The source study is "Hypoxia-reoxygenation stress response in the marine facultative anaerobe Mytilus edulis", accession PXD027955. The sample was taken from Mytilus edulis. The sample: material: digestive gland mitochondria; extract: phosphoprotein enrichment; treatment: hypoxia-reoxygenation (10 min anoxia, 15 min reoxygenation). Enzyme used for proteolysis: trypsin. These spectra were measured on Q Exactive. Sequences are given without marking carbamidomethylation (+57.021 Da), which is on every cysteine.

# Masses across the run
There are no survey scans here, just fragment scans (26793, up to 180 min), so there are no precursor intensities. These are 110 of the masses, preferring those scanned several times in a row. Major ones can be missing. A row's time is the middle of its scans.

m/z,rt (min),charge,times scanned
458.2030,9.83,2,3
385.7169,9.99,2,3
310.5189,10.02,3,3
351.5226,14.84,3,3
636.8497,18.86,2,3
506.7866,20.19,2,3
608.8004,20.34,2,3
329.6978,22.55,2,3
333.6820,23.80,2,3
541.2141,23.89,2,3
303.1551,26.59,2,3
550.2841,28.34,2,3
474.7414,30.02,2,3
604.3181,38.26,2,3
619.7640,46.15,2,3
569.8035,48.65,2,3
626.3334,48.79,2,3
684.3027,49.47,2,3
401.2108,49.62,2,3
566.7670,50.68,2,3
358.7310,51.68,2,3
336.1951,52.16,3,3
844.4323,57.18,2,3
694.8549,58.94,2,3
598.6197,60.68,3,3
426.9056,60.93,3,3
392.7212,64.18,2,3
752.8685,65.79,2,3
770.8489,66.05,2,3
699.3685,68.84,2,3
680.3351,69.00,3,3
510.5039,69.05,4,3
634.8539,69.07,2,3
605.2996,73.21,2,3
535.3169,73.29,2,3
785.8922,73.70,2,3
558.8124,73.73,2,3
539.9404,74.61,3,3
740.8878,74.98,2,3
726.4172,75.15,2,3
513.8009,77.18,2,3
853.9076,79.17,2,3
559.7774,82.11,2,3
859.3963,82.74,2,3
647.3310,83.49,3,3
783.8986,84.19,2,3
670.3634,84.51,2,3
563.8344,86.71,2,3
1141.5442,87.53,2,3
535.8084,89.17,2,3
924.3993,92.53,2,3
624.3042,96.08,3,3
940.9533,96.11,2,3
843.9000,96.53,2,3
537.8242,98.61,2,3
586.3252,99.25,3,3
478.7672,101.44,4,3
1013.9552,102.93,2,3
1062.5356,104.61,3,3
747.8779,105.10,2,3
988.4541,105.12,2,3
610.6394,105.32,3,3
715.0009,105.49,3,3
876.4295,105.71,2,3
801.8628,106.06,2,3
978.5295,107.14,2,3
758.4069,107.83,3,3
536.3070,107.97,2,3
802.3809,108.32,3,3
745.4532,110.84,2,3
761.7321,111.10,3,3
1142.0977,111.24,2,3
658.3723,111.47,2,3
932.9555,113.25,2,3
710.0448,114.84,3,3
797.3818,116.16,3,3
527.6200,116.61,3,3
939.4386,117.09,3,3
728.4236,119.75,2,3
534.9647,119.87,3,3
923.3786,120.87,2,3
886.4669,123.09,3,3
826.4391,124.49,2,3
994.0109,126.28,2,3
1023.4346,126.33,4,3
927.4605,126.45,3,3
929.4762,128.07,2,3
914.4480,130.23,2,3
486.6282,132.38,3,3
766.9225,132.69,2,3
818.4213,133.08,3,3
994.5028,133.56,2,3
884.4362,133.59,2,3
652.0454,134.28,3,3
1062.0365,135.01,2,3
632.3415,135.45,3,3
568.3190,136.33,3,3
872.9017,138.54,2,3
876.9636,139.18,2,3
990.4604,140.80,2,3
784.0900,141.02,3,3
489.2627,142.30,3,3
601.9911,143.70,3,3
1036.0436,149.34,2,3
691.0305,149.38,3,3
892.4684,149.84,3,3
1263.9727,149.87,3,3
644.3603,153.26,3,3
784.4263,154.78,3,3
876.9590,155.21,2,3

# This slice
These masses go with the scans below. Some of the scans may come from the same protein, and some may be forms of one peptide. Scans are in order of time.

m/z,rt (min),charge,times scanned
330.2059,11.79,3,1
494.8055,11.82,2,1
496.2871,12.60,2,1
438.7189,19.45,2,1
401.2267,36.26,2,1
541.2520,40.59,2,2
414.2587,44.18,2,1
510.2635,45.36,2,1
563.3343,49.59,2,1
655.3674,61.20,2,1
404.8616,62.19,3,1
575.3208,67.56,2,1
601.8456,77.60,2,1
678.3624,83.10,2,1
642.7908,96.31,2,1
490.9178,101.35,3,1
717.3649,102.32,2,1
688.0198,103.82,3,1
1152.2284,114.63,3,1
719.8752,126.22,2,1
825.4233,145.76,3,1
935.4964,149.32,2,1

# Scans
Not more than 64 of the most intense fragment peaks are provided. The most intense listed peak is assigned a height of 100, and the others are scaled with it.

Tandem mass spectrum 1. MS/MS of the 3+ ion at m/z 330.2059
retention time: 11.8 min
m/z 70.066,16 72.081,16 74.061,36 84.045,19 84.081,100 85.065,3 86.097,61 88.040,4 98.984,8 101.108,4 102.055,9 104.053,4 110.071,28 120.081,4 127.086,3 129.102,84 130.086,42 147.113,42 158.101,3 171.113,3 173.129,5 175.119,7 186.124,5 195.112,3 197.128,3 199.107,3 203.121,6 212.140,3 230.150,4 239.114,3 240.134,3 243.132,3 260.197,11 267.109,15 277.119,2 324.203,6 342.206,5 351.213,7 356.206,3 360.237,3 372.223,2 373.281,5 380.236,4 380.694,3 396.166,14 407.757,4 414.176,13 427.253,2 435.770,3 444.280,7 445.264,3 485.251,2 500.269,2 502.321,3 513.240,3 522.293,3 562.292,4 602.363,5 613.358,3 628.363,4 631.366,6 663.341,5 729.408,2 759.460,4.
Hits:
  TKKEELLK | 0.50
  TKKEEIIK | 0.50
Protein: SNX5_6_32 (MEDL_42952, A0A8S3TJB8)
Marked peaks (top candidate): 74.061 -> y(1)++ | 84.045 -> imm E-H2O | 84.081 -> imm K-NH3 | 86.097 -> imm L/I | 101.108 -> imm K | 102.055 -> imm E | 129.102 -> y(1)-H2O | 130.086 -> y(1)-NH3 | 147.113 -> y(1) | 171.113 -> b(3)-NH3++ | 212.140 -> b(2)-H2O | 230.150 -> b(2) | 260.197 -> y(2) | 324.203 -> precursor-H2O+++ | 356.206 -> b(6)-H2O++ | 373.281 -> y(3) | 380.236 -> y(6)++ | 435.770 -> y(7)-NH3++ | 444.280 -> y(7)++ | 500.269 -> int KEEL | 502.321 -> y(4) | 613.358 -> y(5)-H2O | 631.366 -> y(5) | 729.408 -> b(6) | 759.460 -> y(6)

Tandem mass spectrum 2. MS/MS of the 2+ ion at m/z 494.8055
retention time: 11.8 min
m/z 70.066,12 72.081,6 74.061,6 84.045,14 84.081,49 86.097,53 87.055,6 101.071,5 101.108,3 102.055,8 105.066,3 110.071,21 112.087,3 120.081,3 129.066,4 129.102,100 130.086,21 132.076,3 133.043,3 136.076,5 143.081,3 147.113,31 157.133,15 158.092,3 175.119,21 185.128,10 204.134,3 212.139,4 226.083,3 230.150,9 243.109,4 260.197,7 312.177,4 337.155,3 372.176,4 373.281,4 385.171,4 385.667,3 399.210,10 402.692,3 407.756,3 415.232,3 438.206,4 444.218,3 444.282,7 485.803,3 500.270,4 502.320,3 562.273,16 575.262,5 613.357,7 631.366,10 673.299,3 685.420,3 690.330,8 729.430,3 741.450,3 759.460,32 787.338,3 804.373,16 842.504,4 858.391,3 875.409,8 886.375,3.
Hits:
  TKKEELLK | 0.50
  TKKEEIIK | 0.50
Protein: SNX5_6_32 (MEDL_42952, A0A8S3TJB8)
Marked peaks (top candidate): 74.061 -> a(1) | 84.045 -> imm E-H2O | 84.081 -> imm K-NH3 | 86.097 -> imm L/I | 101.108 -> imm K | 102.055 -> imm E | 129.102 -> y(1)-H2O | 130.086 -> y(1)-NH3 | 147.113 -> y(1) | 212.139 -> b(2)-H2O | 230.150 -> b(2) | 260.197 -> y(2) | 372.176 -> int EEL | 373.281 -> y(3) | 444.282 -> y(7)++ | 485.803 -> precursor-H2O++ | 500.270 -> int KEEL | 502.320 -> y(4) | 613.357 -> y(5)-H2O | 631.366 -> y(5) | 741.450 -> y(6)-H2O | 759.460 -> y(6) | 842.504 -> b(7)

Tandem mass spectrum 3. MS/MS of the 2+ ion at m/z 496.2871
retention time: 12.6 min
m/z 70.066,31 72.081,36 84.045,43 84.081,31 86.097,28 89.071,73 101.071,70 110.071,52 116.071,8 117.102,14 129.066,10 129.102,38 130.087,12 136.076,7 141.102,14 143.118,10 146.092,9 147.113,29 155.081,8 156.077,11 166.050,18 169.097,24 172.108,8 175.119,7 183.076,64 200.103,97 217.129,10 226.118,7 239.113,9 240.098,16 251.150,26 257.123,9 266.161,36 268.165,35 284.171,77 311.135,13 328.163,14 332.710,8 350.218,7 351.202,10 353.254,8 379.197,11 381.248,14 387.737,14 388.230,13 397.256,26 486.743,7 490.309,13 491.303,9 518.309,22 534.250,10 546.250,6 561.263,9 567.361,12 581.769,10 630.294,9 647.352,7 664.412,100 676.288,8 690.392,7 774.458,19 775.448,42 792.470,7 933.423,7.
Hits:
  AQQPAVIHK | 0.99
Protein: RALA (MEDL_5912, A0A8S3Q2M6)
Marked peaks: 70.066 -> imm P | 72.081 -> imm V | 84.045 -> imm Q-NH3 | 84.081 -> imm K-NH3 | 86.097 -> imm L/I | 101.071 -> imm Q | 110.071 -> imm H | 129.102 -> y(1)-H2O | 130.087 -> y(1)-NH3 | 141.102 -> int PA-CO | 147.113 -> y(1) | 169.097 -> int PA | 172.108 -> a(2) | 183.076 -> b(2)-NH3 | 200.103 -> b(2) | 226.118 -> int QP | 251.150 -> int IH | 257.123 -> int QQ | 266.161 -> y(2)-H2O | 268.165 -> int PAV | 284.171 -> y(2) | 311.135 -> b(3)-NH3 | 328.163 -> b(3) | 332.710 -> y(6)++ | 350.218 -> int VIH | 381.248 -> int PAVI | 388.230 -> y(7)-NH3++ | 397.256 -> y(3) | 518.309 -> int PAVIH | 567.361 -> y(5) | 664.412 -> y(6) | 690.392 -> b(7)-H2O | 775.448 -> y(7)-NH3 | 792.470 -> y(7)

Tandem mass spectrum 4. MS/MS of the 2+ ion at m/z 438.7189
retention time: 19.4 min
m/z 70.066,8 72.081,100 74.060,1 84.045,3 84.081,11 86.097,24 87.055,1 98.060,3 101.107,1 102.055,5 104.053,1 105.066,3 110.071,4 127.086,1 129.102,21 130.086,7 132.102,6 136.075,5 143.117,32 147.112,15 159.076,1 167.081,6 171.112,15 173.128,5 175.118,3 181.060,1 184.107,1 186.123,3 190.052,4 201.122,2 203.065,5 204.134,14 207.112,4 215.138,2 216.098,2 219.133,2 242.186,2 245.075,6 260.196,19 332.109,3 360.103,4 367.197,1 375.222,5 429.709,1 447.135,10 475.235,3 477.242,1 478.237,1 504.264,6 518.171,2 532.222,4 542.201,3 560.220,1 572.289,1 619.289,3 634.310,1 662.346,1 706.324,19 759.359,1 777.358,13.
Hits:
  VASDEDLK | 0.99
Protein: SNX5_6_32 (MEDL_42952, A0A8S3TJB8)
Marked peaks: 72.081 -> imm V | 84.045 -> imm E-H2O | 84.081 -> imm K-NH3 | 86.097 -> imm L/I | 101.107 -> imm K | 102.055 -> imm E | 129.102 -> y(1)-H2O | 130.086 -> y(1)-NH3 | 143.117 -> a(2) | 147.112 -> y(1) | 159.076 -> int AS | 171.112 -> b(2) | 203.065 -> int SD | 242.186 -> y(2)-H2O | 245.075 -> int DE | 260.196 -> y(2) | 332.109 -> int SDE | 360.103 -> int DED | 375.222 -> y(3) | 429.709 -> precursor-H2O++ | 447.135 -> int SDED | 504.264 -> y(4) | 619.289 -> y(5) | 706.324 -> y(6) | 777.358 -> y(7)

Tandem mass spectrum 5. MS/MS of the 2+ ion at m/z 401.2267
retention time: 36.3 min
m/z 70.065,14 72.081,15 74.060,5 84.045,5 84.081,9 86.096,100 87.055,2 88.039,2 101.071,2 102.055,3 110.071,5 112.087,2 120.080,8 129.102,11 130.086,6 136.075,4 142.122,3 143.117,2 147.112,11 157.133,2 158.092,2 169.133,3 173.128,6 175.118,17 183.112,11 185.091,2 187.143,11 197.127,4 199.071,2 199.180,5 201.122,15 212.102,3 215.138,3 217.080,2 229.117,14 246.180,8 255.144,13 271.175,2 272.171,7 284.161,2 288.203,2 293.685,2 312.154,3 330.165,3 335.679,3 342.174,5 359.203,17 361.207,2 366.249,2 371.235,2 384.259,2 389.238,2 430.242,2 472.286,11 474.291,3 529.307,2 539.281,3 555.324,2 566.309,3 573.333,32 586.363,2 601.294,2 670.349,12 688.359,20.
Hits:
  LDTLSPR | 0.99
Protein: Uncharacterized protein (MEDL_47413, A0A8S3TMD1)
Marked peaks: 70.065 -> imm P | 74.060 -> imm T | 86.096 -> imm L/I | 88.039 -> imm D | 112.087 -> imm R-NH3 | 158.092 -> y(1)-NH3 | 175.118 -> y(1) | 185.091 -> int SP | 187.143 -> int TL-CO | 197.127 -> int TL-H2O | 199.071 -> int DT-H2O | 201.122 -> a(2) | 215.138 -> int TL | 217.080 -> int DT | 229.117 -> b(2) | 255.144 -> y(2)-NH3 | 272.171 -> y(2) | 312.154 -> b(3)-H2O | 330.165 -> b(3) | 335.679 -> y(6)-H2O++ | 342.174 -> y(3)-NH3 | 359.203 -> y(3) | 472.286 -> y(4) | 555.324 -> y(5)-H2O | 573.333 -> y(5) | 670.349 -> y(6)-H2O | 688.359 -> y(6)

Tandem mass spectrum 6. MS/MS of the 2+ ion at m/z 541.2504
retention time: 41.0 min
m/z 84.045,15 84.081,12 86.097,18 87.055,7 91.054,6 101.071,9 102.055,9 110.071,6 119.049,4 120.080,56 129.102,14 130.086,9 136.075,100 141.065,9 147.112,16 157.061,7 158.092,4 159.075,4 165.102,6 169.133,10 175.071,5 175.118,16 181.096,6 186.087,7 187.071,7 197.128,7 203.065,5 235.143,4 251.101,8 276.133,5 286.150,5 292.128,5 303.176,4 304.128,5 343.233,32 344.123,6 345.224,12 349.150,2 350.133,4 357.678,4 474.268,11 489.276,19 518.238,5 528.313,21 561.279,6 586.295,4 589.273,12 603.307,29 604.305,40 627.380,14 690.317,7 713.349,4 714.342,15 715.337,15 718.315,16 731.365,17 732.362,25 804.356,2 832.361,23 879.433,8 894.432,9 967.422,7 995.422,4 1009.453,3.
Hits:
  SDFQDSVQR | 0.99
Protein: STX7 (MEDL_38127, A0A8S3T341)
Marked peaks: 84.045 -> imm Q-NH3 | 101.071 -> imm Q | 120.080 -> imm F | 158.092 -> y(1)-NH3 | 175.071 -> a(2) | 175.118 -> y(1) | 203.065 -> b(2) | 286.150 -> y(2)-NH3 | 303.176 -> y(2) | 350.133 -> b(3) | 357.678 -> y(6)-H2O++ | 489.276 -> y(4) | 586.295 -> y(5)-H2O | 604.305 -> y(5) | 714.342 -> y(6)-H2O | 715.337 -> y(6)-NH3 | 732.362 -> y(6) | 879.433 -> y(7)
Another precursor seems to contribute: MRETAENYVGQPVK, 3+, precursor 541.27. Ions: 147.112 -> y(1) | 343.233 -> y(3) | 518.238 -> b(4) | 528.313 -> y(5) | 589.273 -> b(5) | 627.380 -> y(6) | 718.315 -> b(6) | 832.361 -> b(7) | 995.422 -> b(8)

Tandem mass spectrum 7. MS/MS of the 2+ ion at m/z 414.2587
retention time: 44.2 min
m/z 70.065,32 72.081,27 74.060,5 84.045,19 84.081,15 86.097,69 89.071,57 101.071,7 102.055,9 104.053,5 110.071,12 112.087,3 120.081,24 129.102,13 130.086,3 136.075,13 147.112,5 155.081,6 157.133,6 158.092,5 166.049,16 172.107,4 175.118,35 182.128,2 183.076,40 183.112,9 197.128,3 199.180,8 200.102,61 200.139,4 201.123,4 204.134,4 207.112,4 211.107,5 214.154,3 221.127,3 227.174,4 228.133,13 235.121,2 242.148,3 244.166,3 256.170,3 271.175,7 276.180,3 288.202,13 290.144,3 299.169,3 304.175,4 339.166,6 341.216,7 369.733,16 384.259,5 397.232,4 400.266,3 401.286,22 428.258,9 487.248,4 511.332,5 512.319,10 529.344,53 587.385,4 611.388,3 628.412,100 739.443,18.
Hits:
  AQVQLLR | 0.99
Protein: SNX5_6_32 (MEDL_42952, A0A8S3TJB8)
Marked peaks: 72.081 -> imm V | 84.045 -> imm Q-NH3 | 86.097 -> imm L/I | 101.071 -> imm Q | 112.087 -> imm R-NH3 | 158.092 -> y(1)-NH3 | 172.107 -> a(2) | 175.118 -> y(1) | 183.076 -> b(2)-NH3 | 199.180 -> int LL-CO | 200.102 -> b(2) | 200.139 -> int QV-CO | 214.154 -> int QL-CO | 227.174 -> int LL | 228.133 -> int QV | 242.148 -> int QL | 271.175 -> a(3) | 288.202 -> y(2) | 299.169 -> b(3) | 341.216 -> int VQL | 384.259 -> y(3)-NH3 | 401.286 -> y(3) | 511.332 -> y(4)-H2O | 512.319 -> y(4)-NH3 | 529.344 -> y(4) | 611.388 -> y(5)-NH3 | 628.412 -> y(5) | 739.443 -> y(6)-NH3

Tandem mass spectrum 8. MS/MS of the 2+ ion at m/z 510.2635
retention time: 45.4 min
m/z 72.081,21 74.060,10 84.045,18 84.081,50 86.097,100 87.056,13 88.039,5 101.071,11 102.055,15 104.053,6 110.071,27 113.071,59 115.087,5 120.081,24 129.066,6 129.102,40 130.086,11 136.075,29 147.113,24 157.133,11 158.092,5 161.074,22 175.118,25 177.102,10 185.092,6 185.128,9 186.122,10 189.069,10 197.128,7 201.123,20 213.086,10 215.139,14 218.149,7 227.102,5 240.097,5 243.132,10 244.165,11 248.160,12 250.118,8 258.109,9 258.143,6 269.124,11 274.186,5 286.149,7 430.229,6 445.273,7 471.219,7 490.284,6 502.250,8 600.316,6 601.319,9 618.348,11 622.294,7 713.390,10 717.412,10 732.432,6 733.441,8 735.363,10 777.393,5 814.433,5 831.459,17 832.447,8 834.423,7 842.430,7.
Hits:
  GMNVQEITK | 0.99
Protein: Vigilin (MEDL_42451, A0A8S3T7P4)
Marked peaks: 72.081 -> imm V | 74.060 -> imm T | 84.045 -> imm E-H2O | 84.081 -> imm K-NH3 | 86.097 -> imm L/I | 87.056 -> imm N | 101.071 -> imm Q | 102.055 -> imm E | 104.053 -> imm M | 129.102 -> y(1)-H2O | 130.086 -> y(1)-NH3 | 147.113 -> y(1) | 161.074 -> a(2) | 189.069 -> b(2) | 248.160 -> y(2) | 471.219 -> int NVQE | 490.284 -> y(4) | 601.319 -> y(5)-NH3 | 618.348 -> y(5) | 717.412 -> y(6) | 814.433 -> y(7)-NH3 | 831.459 -> y(7)

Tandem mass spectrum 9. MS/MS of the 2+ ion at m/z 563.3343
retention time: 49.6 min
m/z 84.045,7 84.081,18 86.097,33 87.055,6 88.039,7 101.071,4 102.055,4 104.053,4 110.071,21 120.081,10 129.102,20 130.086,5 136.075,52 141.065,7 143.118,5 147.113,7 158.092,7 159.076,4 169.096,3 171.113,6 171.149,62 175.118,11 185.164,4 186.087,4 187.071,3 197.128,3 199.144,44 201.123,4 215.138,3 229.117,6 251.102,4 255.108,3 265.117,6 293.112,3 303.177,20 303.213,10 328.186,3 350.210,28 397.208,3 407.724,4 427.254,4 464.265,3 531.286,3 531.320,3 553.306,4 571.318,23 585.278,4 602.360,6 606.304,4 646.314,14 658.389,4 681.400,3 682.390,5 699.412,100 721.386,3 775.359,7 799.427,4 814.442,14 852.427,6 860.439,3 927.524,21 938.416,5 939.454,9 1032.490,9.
Hits:
  VVLDPALDRK | 0.99
Protein: Uncharacterized protein (MEDL_47413, A0A8S3TMD1)
Marked peaks: 84.081 -> imm K-NH3 | 86.097 -> imm L/I | 88.039 -> imm D | 129.102 -> y(1)-H2O | 130.086 -> y(1)-NH3 | 147.113 -> y(1) | 169.096 -> int PA | 171.149 -> a(2) | 199.144 -> b(2) | 201.123 -> int LD-CO | 229.117 -> int LD | 303.213 -> y(2) | 328.186 -> int VLD | 350.210 -> y(6)++ | 397.208 -> int LDPA | 407.724 -> y(7)++ | 427.254 -> b(4) | 464.265 -> y(8)++ | 531.320 -> y(4) | 553.306 -> int PALDR | 602.360 -> y(5) | 681.400 -> y(6)-H2O | 682.390 -> y(6)-NH3 | 699.412 -> y(6) | 814.442 -> y(7) | 927.524 -> y(8)

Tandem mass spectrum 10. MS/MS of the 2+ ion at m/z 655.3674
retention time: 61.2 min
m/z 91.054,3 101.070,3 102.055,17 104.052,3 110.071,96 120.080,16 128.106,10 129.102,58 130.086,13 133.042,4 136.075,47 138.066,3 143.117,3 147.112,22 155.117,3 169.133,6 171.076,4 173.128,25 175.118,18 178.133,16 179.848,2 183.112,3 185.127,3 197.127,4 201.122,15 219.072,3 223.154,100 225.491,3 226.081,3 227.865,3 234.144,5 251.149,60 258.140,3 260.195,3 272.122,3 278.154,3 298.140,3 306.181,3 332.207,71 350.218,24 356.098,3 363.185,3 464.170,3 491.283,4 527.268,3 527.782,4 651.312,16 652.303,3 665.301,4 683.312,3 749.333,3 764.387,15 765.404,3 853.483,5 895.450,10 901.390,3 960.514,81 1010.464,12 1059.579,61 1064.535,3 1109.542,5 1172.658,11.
Hits:
  HIVPVLCGSSLK | 0.99
Protein: FusA (MEDL_41049, A0A8S3T2H5)
Marked peaks: 110.071 -> imm H | 129.102 -> y(1)-H2O | 130.086 -> y(1)-NH3 | 133.042 -> imm C(cam) | 147.112 -> y(1) | 169.133 -> int VP-CO | 173.128 -> int SL-CO | 183.112 -> int SL-H2O | 197.127 -> int VP | 201.122 -> int SL | 223.154 -> a(2) | 251.149 -> b(2) | 260.195 -> y(2) | 332.207 -> b(3)-H2O | 350.218 -> b(3) | 491.283 -> y(5) | 651.312 -> y(6) | 764.387 -> y(7) | 960.514 -> y(9) | 1059.579 -> y(10) | 1172.658 -> y(11)

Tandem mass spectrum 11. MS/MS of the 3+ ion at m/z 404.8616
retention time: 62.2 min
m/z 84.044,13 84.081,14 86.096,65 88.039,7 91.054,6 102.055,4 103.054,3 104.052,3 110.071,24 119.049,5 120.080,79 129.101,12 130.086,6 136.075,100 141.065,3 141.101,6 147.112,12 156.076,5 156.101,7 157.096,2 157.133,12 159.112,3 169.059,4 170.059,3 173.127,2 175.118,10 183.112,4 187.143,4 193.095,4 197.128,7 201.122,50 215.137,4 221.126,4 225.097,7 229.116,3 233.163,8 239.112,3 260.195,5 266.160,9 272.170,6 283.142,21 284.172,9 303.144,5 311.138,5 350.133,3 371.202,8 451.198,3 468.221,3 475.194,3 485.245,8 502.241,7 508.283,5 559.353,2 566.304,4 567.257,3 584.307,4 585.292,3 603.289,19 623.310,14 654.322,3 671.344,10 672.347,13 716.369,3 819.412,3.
Hits:
  EGYFITMSHK | 0.99
Protein: Large ribosomal subunit protein mL62 (MEDL_53193, A0A8S3UAD4)
Marked peaks: 84.044 -> imm E-H2O | 84.081 -> imm K-NH3 | 86.096 -> imm L/I | 102.055 -> a(1) | 104.052 -> imm M | 110.071 -> imm H | 120.080 -> imm F | 129.101 -> y(1)-H2O | 130.086 -> y(1)-NH3 | 136.075 -> imm Y | 147.112 -> y(1) | 169.059 -> b(2)-H2O | 187.143 -> int IT-CO | 197.128 -> int IT-H2O | 215.137 -> int IT | 225.097 -> int SH | 266.160 -> y(2)-H2O | 283.142 -> int YF-CO | 284.172 -> y(2) | 311.138 -> int YF | 350.133 -> b(3) | 371.202 -> y(3) | 502.241 -> y(4) | 603.289 -> y(5) | 716.369 -> y(6)

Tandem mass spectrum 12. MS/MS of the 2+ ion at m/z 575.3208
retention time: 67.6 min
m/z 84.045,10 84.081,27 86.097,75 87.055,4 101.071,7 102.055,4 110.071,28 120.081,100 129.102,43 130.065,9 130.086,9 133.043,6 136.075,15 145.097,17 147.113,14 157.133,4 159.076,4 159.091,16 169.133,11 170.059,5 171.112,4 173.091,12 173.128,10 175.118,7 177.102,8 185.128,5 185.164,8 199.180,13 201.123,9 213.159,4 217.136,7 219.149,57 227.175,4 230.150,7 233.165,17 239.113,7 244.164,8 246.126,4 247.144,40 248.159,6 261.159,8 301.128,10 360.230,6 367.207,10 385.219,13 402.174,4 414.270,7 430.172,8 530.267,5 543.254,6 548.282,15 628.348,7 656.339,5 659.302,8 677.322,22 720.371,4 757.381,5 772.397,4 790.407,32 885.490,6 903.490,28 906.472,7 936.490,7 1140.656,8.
Hits:
  VFLIEYHTK | 0.99
Protein: SNX5_6_32 (MEDL_42952, A0A8S3TJB8)
Marked peaks: 84.045 -> imm E-H2O | 84.081 -> imm K-NH3 | 86.097 -> imm L/I | 102.055 -> imm E | 110.071 -> imm H | 120.081 -> imm F | 129.102 -> y(1)-H2O | 130.086 -> y(1)-NH3 | 136.075 -> imm Y | 147.113 -> y(1) | 199.180 -> int LI-CO | 219.149 -> a(2) | 227.175 -> int LI | 230.150 -> y(2)-H2O | 233.165 -> int FL-CO | 239.113 -> int HT | 247.144 -> b(2) | 248.159 -> y(2) | 261.159 -> int FL | 301.128 -> int YH | 360.230 -> b(3) | 367.207 -> y(3)-H2O | 385.219 -> y(3) | 402.174 -> int YHT | 430.172 -> int EYH | 530.267 -> y(4)-H2O | 543.254 -> int IEYH | 548.282 -> y(4) | 677.322 -> y(5) | 772.397 -> y(6)-H2O | 790.407 -> y(6) | 885.490 -> y(7)-H2O | 903.490 -> y(7)

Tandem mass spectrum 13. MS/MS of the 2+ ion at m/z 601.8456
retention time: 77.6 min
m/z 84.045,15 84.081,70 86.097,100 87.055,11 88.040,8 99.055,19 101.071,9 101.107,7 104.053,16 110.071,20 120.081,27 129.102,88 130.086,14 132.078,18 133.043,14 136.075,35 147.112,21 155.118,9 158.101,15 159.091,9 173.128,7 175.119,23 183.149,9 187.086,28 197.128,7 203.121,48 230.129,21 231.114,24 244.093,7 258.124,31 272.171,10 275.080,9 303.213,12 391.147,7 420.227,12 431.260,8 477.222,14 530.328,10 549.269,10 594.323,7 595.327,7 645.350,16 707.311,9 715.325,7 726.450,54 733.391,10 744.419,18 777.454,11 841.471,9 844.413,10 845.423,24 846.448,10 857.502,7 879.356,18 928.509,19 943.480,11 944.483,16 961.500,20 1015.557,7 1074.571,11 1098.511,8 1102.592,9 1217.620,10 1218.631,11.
Hits:
  KLDLALECLK | 0.99
Protein: FusA (MEDL_41049, A0A8S3T2H5)
Marked peaks: 84.045 -> imm E-H2O | 84.081 -> imm K-NH3 | 86.097 -> imm L/I | 88.040 -> imm D | 101.107 -> a(1) | 129.102 -> y(1)-H2O | 130.086 -> y(1)-NH3 | 133.043 -> imm C(cam) | 147.112 -> y(1) | 420.227 -> y(3) | 549.269 -> y(4) | 733.391 -> y(6) | 943.480 -> b(8) | 944.483 -> y(8)-NH3 | 961.500 -> y(8) | 1074.571 -> y(9)

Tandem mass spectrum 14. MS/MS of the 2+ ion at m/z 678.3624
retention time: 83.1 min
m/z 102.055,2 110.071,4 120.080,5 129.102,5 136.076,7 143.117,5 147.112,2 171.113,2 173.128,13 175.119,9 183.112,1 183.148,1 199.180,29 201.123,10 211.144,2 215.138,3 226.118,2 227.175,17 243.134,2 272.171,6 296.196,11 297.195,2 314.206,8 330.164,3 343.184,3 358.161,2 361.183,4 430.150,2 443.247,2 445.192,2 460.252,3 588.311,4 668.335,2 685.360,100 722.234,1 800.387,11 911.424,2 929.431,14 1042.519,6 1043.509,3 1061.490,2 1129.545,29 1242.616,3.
Hits:
  ILSLEDPGAVGER | 0.99
Protein: Amino acid transporter (MEDL_66542, A0A8S3VD63)
Marked peaks: 102.055 -> imm E | 143.117 -> int AV-CO | 171.113 -> int AV | 173.128 -> int LS-CO | 175.119 -> y(1) | 183.112 -> int LS-H2O | 199.180 -> a(2) | 201.123 -> int LS | 215.138 -> int LE-CO | 226.118 -> int PGA | 227.175 -> b(2) | 243.134 -> int LE | 296.196 -> b(3)-H2O | 314.206 -> b(3) | 330.164 -> int SLE | 343.184 -> y(7)++ | 358.161 -> int LED | 361.183 -> y(3) | 443.247 -> int LSLE | 445.192 -> int SLED | 460.252 -> y(4) | 588.311 -> y(6) | 668.335 -> y(7)-NH3 | 685.360 -> y(7) | 800.387 -> y(8) | 911.424 -> y(9)-H2O | 929.431 -> y(9) | 1042.519 -> y(10) | 1129.545 -> y(11)

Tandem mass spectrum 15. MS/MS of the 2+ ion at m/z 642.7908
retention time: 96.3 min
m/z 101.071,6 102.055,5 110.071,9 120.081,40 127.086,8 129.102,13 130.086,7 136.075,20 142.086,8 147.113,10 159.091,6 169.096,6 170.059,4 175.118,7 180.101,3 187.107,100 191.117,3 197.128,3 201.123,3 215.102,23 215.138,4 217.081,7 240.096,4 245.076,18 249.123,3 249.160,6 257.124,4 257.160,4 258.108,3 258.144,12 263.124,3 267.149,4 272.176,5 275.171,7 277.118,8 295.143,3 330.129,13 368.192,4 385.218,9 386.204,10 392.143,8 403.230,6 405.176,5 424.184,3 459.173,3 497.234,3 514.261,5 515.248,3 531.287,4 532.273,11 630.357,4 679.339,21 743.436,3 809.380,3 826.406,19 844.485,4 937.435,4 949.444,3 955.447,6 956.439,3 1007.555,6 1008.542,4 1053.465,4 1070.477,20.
Hits:
  DVDEFFEQQK | 0.99
Protein: SNX5_6_32 (MEDL_42952, A0A8S3TJB8)
Marked peaks: 101.071 -> imm Q | 102.055 -> imm E | 120.081 -> imm F | 129.102 -> y(1)-H2O | 130.086 -> y(1)-NH3 | 147.113 -> y(1) | 187.107 -> a(2) | 215.102 -> b(2) | 217.081 -> int DE-CO | 240.096 -> int EQ-H2O | 245.076 -> int DE | 249.123 -> int EF-CO | 257.124 -> int QQ | 257.160 -> y(2)-H2O | 258.108 -> int EQ | 258.144 -> y(2)-NH3 | 267.149 -> int FF-CO | 275.171 -> y(2) | 277.118 -> int EF | 295.143 -> int FF | 330.129 -> b(3) | 385.218 -> y(3)-H2O | 386.204 -> y(3)-NH3 | 392.143 -> int DEF | 403.230 -> y(3) | 405.176 -> int FEQ | 424.184 -> int EFF | 459.173 -> b(4) | 514.261 -> y(4)-H2O | 515.248 -> y(4)-NH3 | 532.273 -> y(4) | 679.339 -> y(5) | 809.380 -> y(6)-NH3 | 826.406 -> y(6) | 937.435 -> y(7)-H2O | 955.447 -> y(7) | 1070.477 -> y(8)

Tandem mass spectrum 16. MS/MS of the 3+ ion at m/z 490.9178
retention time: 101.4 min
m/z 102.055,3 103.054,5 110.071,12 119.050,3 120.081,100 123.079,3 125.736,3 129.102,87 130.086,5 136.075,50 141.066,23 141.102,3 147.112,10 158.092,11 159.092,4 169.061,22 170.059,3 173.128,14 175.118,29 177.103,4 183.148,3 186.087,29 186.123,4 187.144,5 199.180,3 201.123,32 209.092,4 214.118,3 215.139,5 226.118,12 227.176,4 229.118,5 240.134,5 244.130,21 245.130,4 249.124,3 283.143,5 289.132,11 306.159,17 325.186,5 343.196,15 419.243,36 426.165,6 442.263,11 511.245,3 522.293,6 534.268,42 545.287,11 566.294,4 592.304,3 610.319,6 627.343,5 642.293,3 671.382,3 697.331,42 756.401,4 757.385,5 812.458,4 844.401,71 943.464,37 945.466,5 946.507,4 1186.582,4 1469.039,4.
Hits:
  ANVDKVFYDLMR | 0.99
Protein: RALA (MEDL_5912, A0A8S3Q2M6)
Marked peaks: 120.081 -> imm F | 136.075 -> imm Y | 158.092 -> a(2) | 169.061 -> b(2)-NH3 | 175.118 -> y(1) | 186.087 -> b(2) | 186.123 -> int NV-CO | 201.123 -> int DL-CO | 214.118 -> int NV | 229.118 -> int DL | 244.130 -> int DK | 245.130 -> int LM | 289.132 -> y(2)-NH3 | 306.159 -> y(2) | 343.196 -> int VDK | 419.243 -> y(3) | 426.165 -> int FYD | 442.263 -> int VDKV | 511.245 -> b(5)-NH3 | 534.268 -> y(4) | 610.319 -> b(6)-NH3 | 627.343 -> b(6) | 697.331 -> y(5) | 756.401 -> b(7)-H2O | 757.385 -> b(7)-NH3 | 844.401 -> y(6) | 943.464 -> y(7) | 1186.582 -> y(9)

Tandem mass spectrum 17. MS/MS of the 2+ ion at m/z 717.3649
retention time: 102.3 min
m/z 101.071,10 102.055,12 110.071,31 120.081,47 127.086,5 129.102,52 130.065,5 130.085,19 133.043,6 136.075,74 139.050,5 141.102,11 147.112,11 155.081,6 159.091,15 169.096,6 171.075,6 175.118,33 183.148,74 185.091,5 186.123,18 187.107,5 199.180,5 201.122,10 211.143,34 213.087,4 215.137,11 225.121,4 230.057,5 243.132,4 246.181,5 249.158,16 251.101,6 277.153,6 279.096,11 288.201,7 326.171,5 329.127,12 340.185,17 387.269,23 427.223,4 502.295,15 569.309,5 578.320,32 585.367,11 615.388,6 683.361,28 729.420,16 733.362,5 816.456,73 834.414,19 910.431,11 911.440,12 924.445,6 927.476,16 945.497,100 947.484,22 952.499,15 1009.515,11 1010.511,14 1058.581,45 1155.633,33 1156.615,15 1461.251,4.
Hits:
  YDPLESNLDVIR | 0.99
Protein: V-type proton ATPase 21 kDa proteolipid subunit c'' (MEDL_38112, A0A8S3ST96)
Marked peaks: 102.055 -> imm E | 136.075 -> imm Y | 175.118 -> y(1) | 183.148 -> int PL-CO | 185.091 -> int DP-CO | 211.143 -> int PL | 213.087 -> int DP | 215.137 -> int LE-CO | 225.121 -> int LE-H2O | 243.132 -> int LE | 251.101 -> a(2) | 279.096 -> b(2) | 288.201 -> y(2) | 326.171 -> int DPL | 340.185 -> int PLE | 387.269 -> y(3) | 502.295 -> y(4) | 569.309 -> y(10)-H2O++ | 578.320 -> y(10)++ | 729.420 -> y(6) | 816.456 -> y(7) | 927.476 -> y(8)-H2O | 945.497 -> y(8) | 1058.581 -> y(9) | 1155.633 -> y(10)

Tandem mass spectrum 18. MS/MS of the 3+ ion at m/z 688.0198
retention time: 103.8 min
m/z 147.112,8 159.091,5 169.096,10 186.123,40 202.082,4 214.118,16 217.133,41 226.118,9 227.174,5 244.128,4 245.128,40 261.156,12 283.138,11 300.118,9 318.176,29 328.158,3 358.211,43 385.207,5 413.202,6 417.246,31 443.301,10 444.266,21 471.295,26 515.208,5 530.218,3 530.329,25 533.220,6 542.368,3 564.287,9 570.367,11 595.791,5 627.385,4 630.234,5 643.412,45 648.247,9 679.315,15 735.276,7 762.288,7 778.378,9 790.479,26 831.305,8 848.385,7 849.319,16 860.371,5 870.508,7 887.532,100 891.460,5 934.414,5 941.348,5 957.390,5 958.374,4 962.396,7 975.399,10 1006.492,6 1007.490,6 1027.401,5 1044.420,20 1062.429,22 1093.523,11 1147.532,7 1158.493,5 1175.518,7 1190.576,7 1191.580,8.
Hits:
  NVNSDKSDDSIPFLLVGNK | 0.99
Protein: RALA (MEDL_5912, A0A8S3Q2M6)
Marked peaks: 147.112 -> y(1) | 186.123 -> a(2) | 202.082 -> int NS | 214.118 -> b(2) | 217.133 -> int PF-CO | 227.174 -> int LL | 244.128 -> y(2)-NH3 | 245.128 -> int PF | 261.156 -> y(2) | 318.176 -> y(3) | 328.158 -> b(3) | 358.211 -> int IPF | 413.202 -> int DSIP | 417.246 -> y(4) | 444.266 -> y(8)++ | 471.295 -> int IPFL | 530.218 -> b(5) | 530.329 -> y(5) | 570.367 -> int PFLLV | 627.385 -> int PFLLVG | 643.412 -> y(6) | 790.479 -> y(7) | 860.371 -> b(8) | 870.508 -> y(8)-NH3 | 887.532 -> y(8) | 957.390 -> b(9)-H2O | 958.374 -> b(9)-NH3 | 975.399 -> b(9) | 1044.420 -> b(10)-H2O | 1062.429 -> b(10) | 1158.493 -> b(11)-NH3 | 1175.518 -> b(11)

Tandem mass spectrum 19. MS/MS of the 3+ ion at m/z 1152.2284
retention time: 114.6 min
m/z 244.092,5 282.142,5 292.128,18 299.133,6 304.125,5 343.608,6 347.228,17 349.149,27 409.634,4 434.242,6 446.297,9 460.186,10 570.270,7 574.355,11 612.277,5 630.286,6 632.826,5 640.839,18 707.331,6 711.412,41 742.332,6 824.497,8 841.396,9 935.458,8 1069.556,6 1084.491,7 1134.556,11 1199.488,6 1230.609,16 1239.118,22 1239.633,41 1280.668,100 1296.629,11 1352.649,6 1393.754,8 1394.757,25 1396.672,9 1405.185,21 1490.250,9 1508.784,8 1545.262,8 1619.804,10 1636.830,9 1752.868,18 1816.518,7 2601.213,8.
Hits:
  GQYQGLSQDPNSLSNLDQDLPNNMIHQVSIK isolated at M+1 | 0.80
  other | 0.20
Protein: HUGT (MEDL_14390, A0A8S3QZG6), if the peptide is right
Marked peaks: 244.092 -> int QD | 292.128 -> int QY | 299.133 -> int PNS | 347.228 -> y(3) | 349.149 -> b(3) | 446.297 -> y(4) | 460.186 -> b(4)-NH3 | 570.270 -> int PNNMI | 574.355 -> y(5) | 630.286 -> b(6)-NH3 | 640.839 -> y(11)++ | 707.331 -> int PNNMIH | 711.412 -> y(6) | 824.497 -> y(7) | 1230.609 -> y(22)-NH3++ | 1239.118 -> y(22)++ | 1280.668 -> y(11) | 1296.629 -> y(23)++ | 1393.754 -> y(12) | 1394.757 -> y(12) M+1 | 1508.784 -> y(13) | 1619.804 -> y(14)-NH3 | 1636.830 -> y(14)

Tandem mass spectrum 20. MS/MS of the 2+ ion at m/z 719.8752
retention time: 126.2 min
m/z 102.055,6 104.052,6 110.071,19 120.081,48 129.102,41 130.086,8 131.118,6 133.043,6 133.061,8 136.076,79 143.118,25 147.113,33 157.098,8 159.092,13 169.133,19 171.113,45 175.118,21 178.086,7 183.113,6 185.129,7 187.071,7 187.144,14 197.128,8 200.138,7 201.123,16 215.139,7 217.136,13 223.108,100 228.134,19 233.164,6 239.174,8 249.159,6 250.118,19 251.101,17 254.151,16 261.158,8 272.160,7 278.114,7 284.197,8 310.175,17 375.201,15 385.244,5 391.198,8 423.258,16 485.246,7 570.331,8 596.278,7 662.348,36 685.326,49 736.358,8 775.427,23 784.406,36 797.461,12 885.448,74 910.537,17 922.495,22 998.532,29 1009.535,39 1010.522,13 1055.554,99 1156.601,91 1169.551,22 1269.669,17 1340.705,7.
Hits:
  GVLCSFISSLAER | 0.98
Protein: Elongator complex protein 5 (MEDL_56403, A0A8S3UER0)
Marked peaks: 102.055 -> imm E | 120.081 -> imm F | 129.102 -> a(2) | 133.043 -> imm C(cam) | 157.098 -> b(2) | 175.118 -> y(1) | 375.201 -> y(3) | 662.348 -> y(6) | 775.427 -> y(7) | 922.495 -> y(8) | 1009.535 -> y(9) | 1169.551 -> y(10)
Another precursor seems to contribute: VALTGLTVAEYFR, 2+, precursor 720.40. Ions: 171.113 -> b(2) | 284.197 -> b(3) | 385.244 -> b(4) | 685.326 -> y(5) | 885.448 -> y(7) | 998.532 -> y(8) | 1055.554 -> y(9) | 1156.601 -> y(10)

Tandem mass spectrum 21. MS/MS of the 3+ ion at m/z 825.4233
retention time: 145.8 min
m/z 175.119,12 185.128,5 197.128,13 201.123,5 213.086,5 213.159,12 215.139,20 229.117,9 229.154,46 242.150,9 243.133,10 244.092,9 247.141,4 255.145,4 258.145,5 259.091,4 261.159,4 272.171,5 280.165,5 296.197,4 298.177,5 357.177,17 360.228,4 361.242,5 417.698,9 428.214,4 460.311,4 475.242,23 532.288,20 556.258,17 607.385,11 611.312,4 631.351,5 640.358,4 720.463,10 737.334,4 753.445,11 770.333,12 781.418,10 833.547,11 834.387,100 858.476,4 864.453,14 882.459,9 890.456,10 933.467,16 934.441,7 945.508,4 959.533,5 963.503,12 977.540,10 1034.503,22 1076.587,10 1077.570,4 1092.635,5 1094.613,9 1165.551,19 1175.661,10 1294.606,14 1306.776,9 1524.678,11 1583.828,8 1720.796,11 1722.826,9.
Hits:
  LALQDLVPVTEEMTVPFDYHR isolated at M+1 | 0.99
Protein: Vigilin (MEDL_42451, A0A8S3T7P4)
Marked peaks: 175.119 -> y(1) | 185.128 -> b(2) | 280.165 -> int PVT-H2O | 296.197 -> int VPV | 298.177 -> int PVT | 357.177 -> int LQD | 417.698 -> y(6)++ | 428.214 -> int ALQD | 475.242 -> y(3) | 556.258 -> int PVTEE | 737.334 -> y(5) | 753.445 -> b(7) | 834.387 -> y(6) | 1034.503 -> y(8) | 1165.551 -> y(9) | 1524.678 -> y(12) | 1720.796 -> y(14)

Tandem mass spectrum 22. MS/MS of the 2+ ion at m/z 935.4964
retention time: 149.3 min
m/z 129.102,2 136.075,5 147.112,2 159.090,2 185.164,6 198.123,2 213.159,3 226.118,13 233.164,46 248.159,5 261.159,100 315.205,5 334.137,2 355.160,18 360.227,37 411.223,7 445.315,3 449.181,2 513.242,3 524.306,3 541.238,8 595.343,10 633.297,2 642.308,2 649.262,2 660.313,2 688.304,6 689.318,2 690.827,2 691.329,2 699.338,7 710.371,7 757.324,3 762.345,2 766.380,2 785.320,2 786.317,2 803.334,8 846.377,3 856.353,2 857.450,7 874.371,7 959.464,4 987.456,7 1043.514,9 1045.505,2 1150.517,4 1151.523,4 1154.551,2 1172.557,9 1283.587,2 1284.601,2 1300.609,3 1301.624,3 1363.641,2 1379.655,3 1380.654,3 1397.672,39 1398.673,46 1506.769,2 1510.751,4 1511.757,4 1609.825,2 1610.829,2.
Hits:
  KCDNVQAIEEIPLVNK | 0.65
  other | 0.35
Protein: TRIM56 (MEDL_8033, A0A8S3QBT2), if the peptide is right
Marked peaks: 129.102 -> y(1)-H2O | 147.112 -> y(1) | 261.159 -> y(2) | 360.227 -> y(3) | 642.308 -> b(11)-NH3++ | 690.827 -> b(12)-NH3++ | 691.329 -> b(12)-NH3++ M+1 | 699.338 -> b(12)++ | 1283.587 -> b(11)-NH3 | 1284.601 -> b(11)-NH3 M+1 | 1300.609 -> b(11) | 1379.655 -> b(12)-H2O | 1380.654 -> b(12)-NH3 | 1397.672 -> b(12) | 1398.673 -> b(12) M+1 | 1510.751 -> b(13) | 1511.757 -> b(13) M+1 | 1609.825 -> b(14) | 1610.829 -> b(14) M+1

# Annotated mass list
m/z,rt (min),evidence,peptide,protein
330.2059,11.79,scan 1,TKKEELLK (I or L uncertain),SNX5_6_32 (A0A8S3TJB8)
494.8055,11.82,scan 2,TKKEELLK (I or L uncertain),SNX5_6_32 (A0A8S3TJB8)
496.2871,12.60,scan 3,AQQPAVIHK,RALA (A0A8S3Q2M6)
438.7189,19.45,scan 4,VASDEDLK,SNX5_6_32 (A0A8S3TJB8)
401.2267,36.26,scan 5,LDTLSPR,Uncharacterized protein (A0A8S3TMD1)
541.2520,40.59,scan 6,SDFQDSVQR,STX7 (A0A8S3T341)
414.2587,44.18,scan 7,AQVQLLR,SNX5_6_32 (A0A8S3TJB8)
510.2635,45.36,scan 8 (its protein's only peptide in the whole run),GMNVQEITK,Vigilin (A0A8S3T7P4) (rests on one peptide)
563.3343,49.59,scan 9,VVLDPALDRK,Uncharacterized protein (A0A8S3TMD1)
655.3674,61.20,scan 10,HIVPVLCGSSLK,FusA (A0A8S3T2H5)
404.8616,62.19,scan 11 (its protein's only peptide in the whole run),EGYFITMSHK,Large ribosomal subunit protein mL62 (A0A8S3UAD4) (rests on one peptide)
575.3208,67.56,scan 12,VFLIEYHTK,SNX5_6_32 (A0A8S3TJB8)
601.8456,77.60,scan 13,KLDLALECLK,FusA (A0A8S3T2H5)
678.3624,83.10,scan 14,ILSLEDPGAVGER,Amino acid transporter (A0A8S3VD63)
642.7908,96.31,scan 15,DVDEFFEQQK,SNX5_6_32 (A0A8S3TJB8)
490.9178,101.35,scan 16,ANVDKVFYDLMR,RALA (A0A8S3Q2M6)
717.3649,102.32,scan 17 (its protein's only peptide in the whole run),YDPLESNLDVIR,V-type proton ATPase 21 kDa proteolipid subunit c'' (A0A8S3ST96) (rests on one peptide)
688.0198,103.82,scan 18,NVNSDKSDDSIPFLLVGNK,RALA (A0A8S3Q2M6)
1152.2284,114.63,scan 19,GQYQGLSQDPNSLSNLDQDLPNNMIHQVSIK isolated at M+1 (uncertain),"HUGT (A0A8S3QZG6), if the peptide is right"
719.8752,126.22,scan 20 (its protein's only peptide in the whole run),GVLCSFISSLAER,Elongator complex protein 5 (A0A8S3UER0) (rests on one peptide)
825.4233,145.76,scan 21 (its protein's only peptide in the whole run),LALQDLVPVTEEMTVPFDYHR isolated at M+1,Vigilin (A0A8S3T7P4) (rests on one peptide)
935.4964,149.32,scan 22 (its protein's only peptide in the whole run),KCDNVQAIEEIPLVNK (uncertain),"TRIM56 (A0A8S3QBT2), if the peptide is right (rests on one peptide)"

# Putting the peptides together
- Scans 1, 2, 4, 7, 12 and 15: 5 peptides of SNX5_6_32 (MEDL_42952, A0A8S3TJB8). These scans cover residues 151-158, 473-491, 552-559 and 658-664 of its 674 residues.
- Scans 3, 16 and 18: 3 peptides of RALA (MEDL_5912, A0A8S3Q2M6). These scans cover residues 41-49, 184-202 and 236-247 of its 277 residues.
- Scans 5 and 9: 2 peptides of Uncharacterized protein (MEDL_47413, A0A8S3TMD1). These scans cover residues 32-38 and 305-314 of its 706 residues.
- Scans 8 and 21: 2 peptides of Vigilin (MEDL_42451, A0A8S3T7P4). These scans cover residues 771-779 and 851-871 of its 1156 residues.
- Scans 10 and 13: 2 peptides of FusA (MEDL_41049, A0A8S3T2H5). These scans cover residues 231-242 and 412-421 of its 688 residues.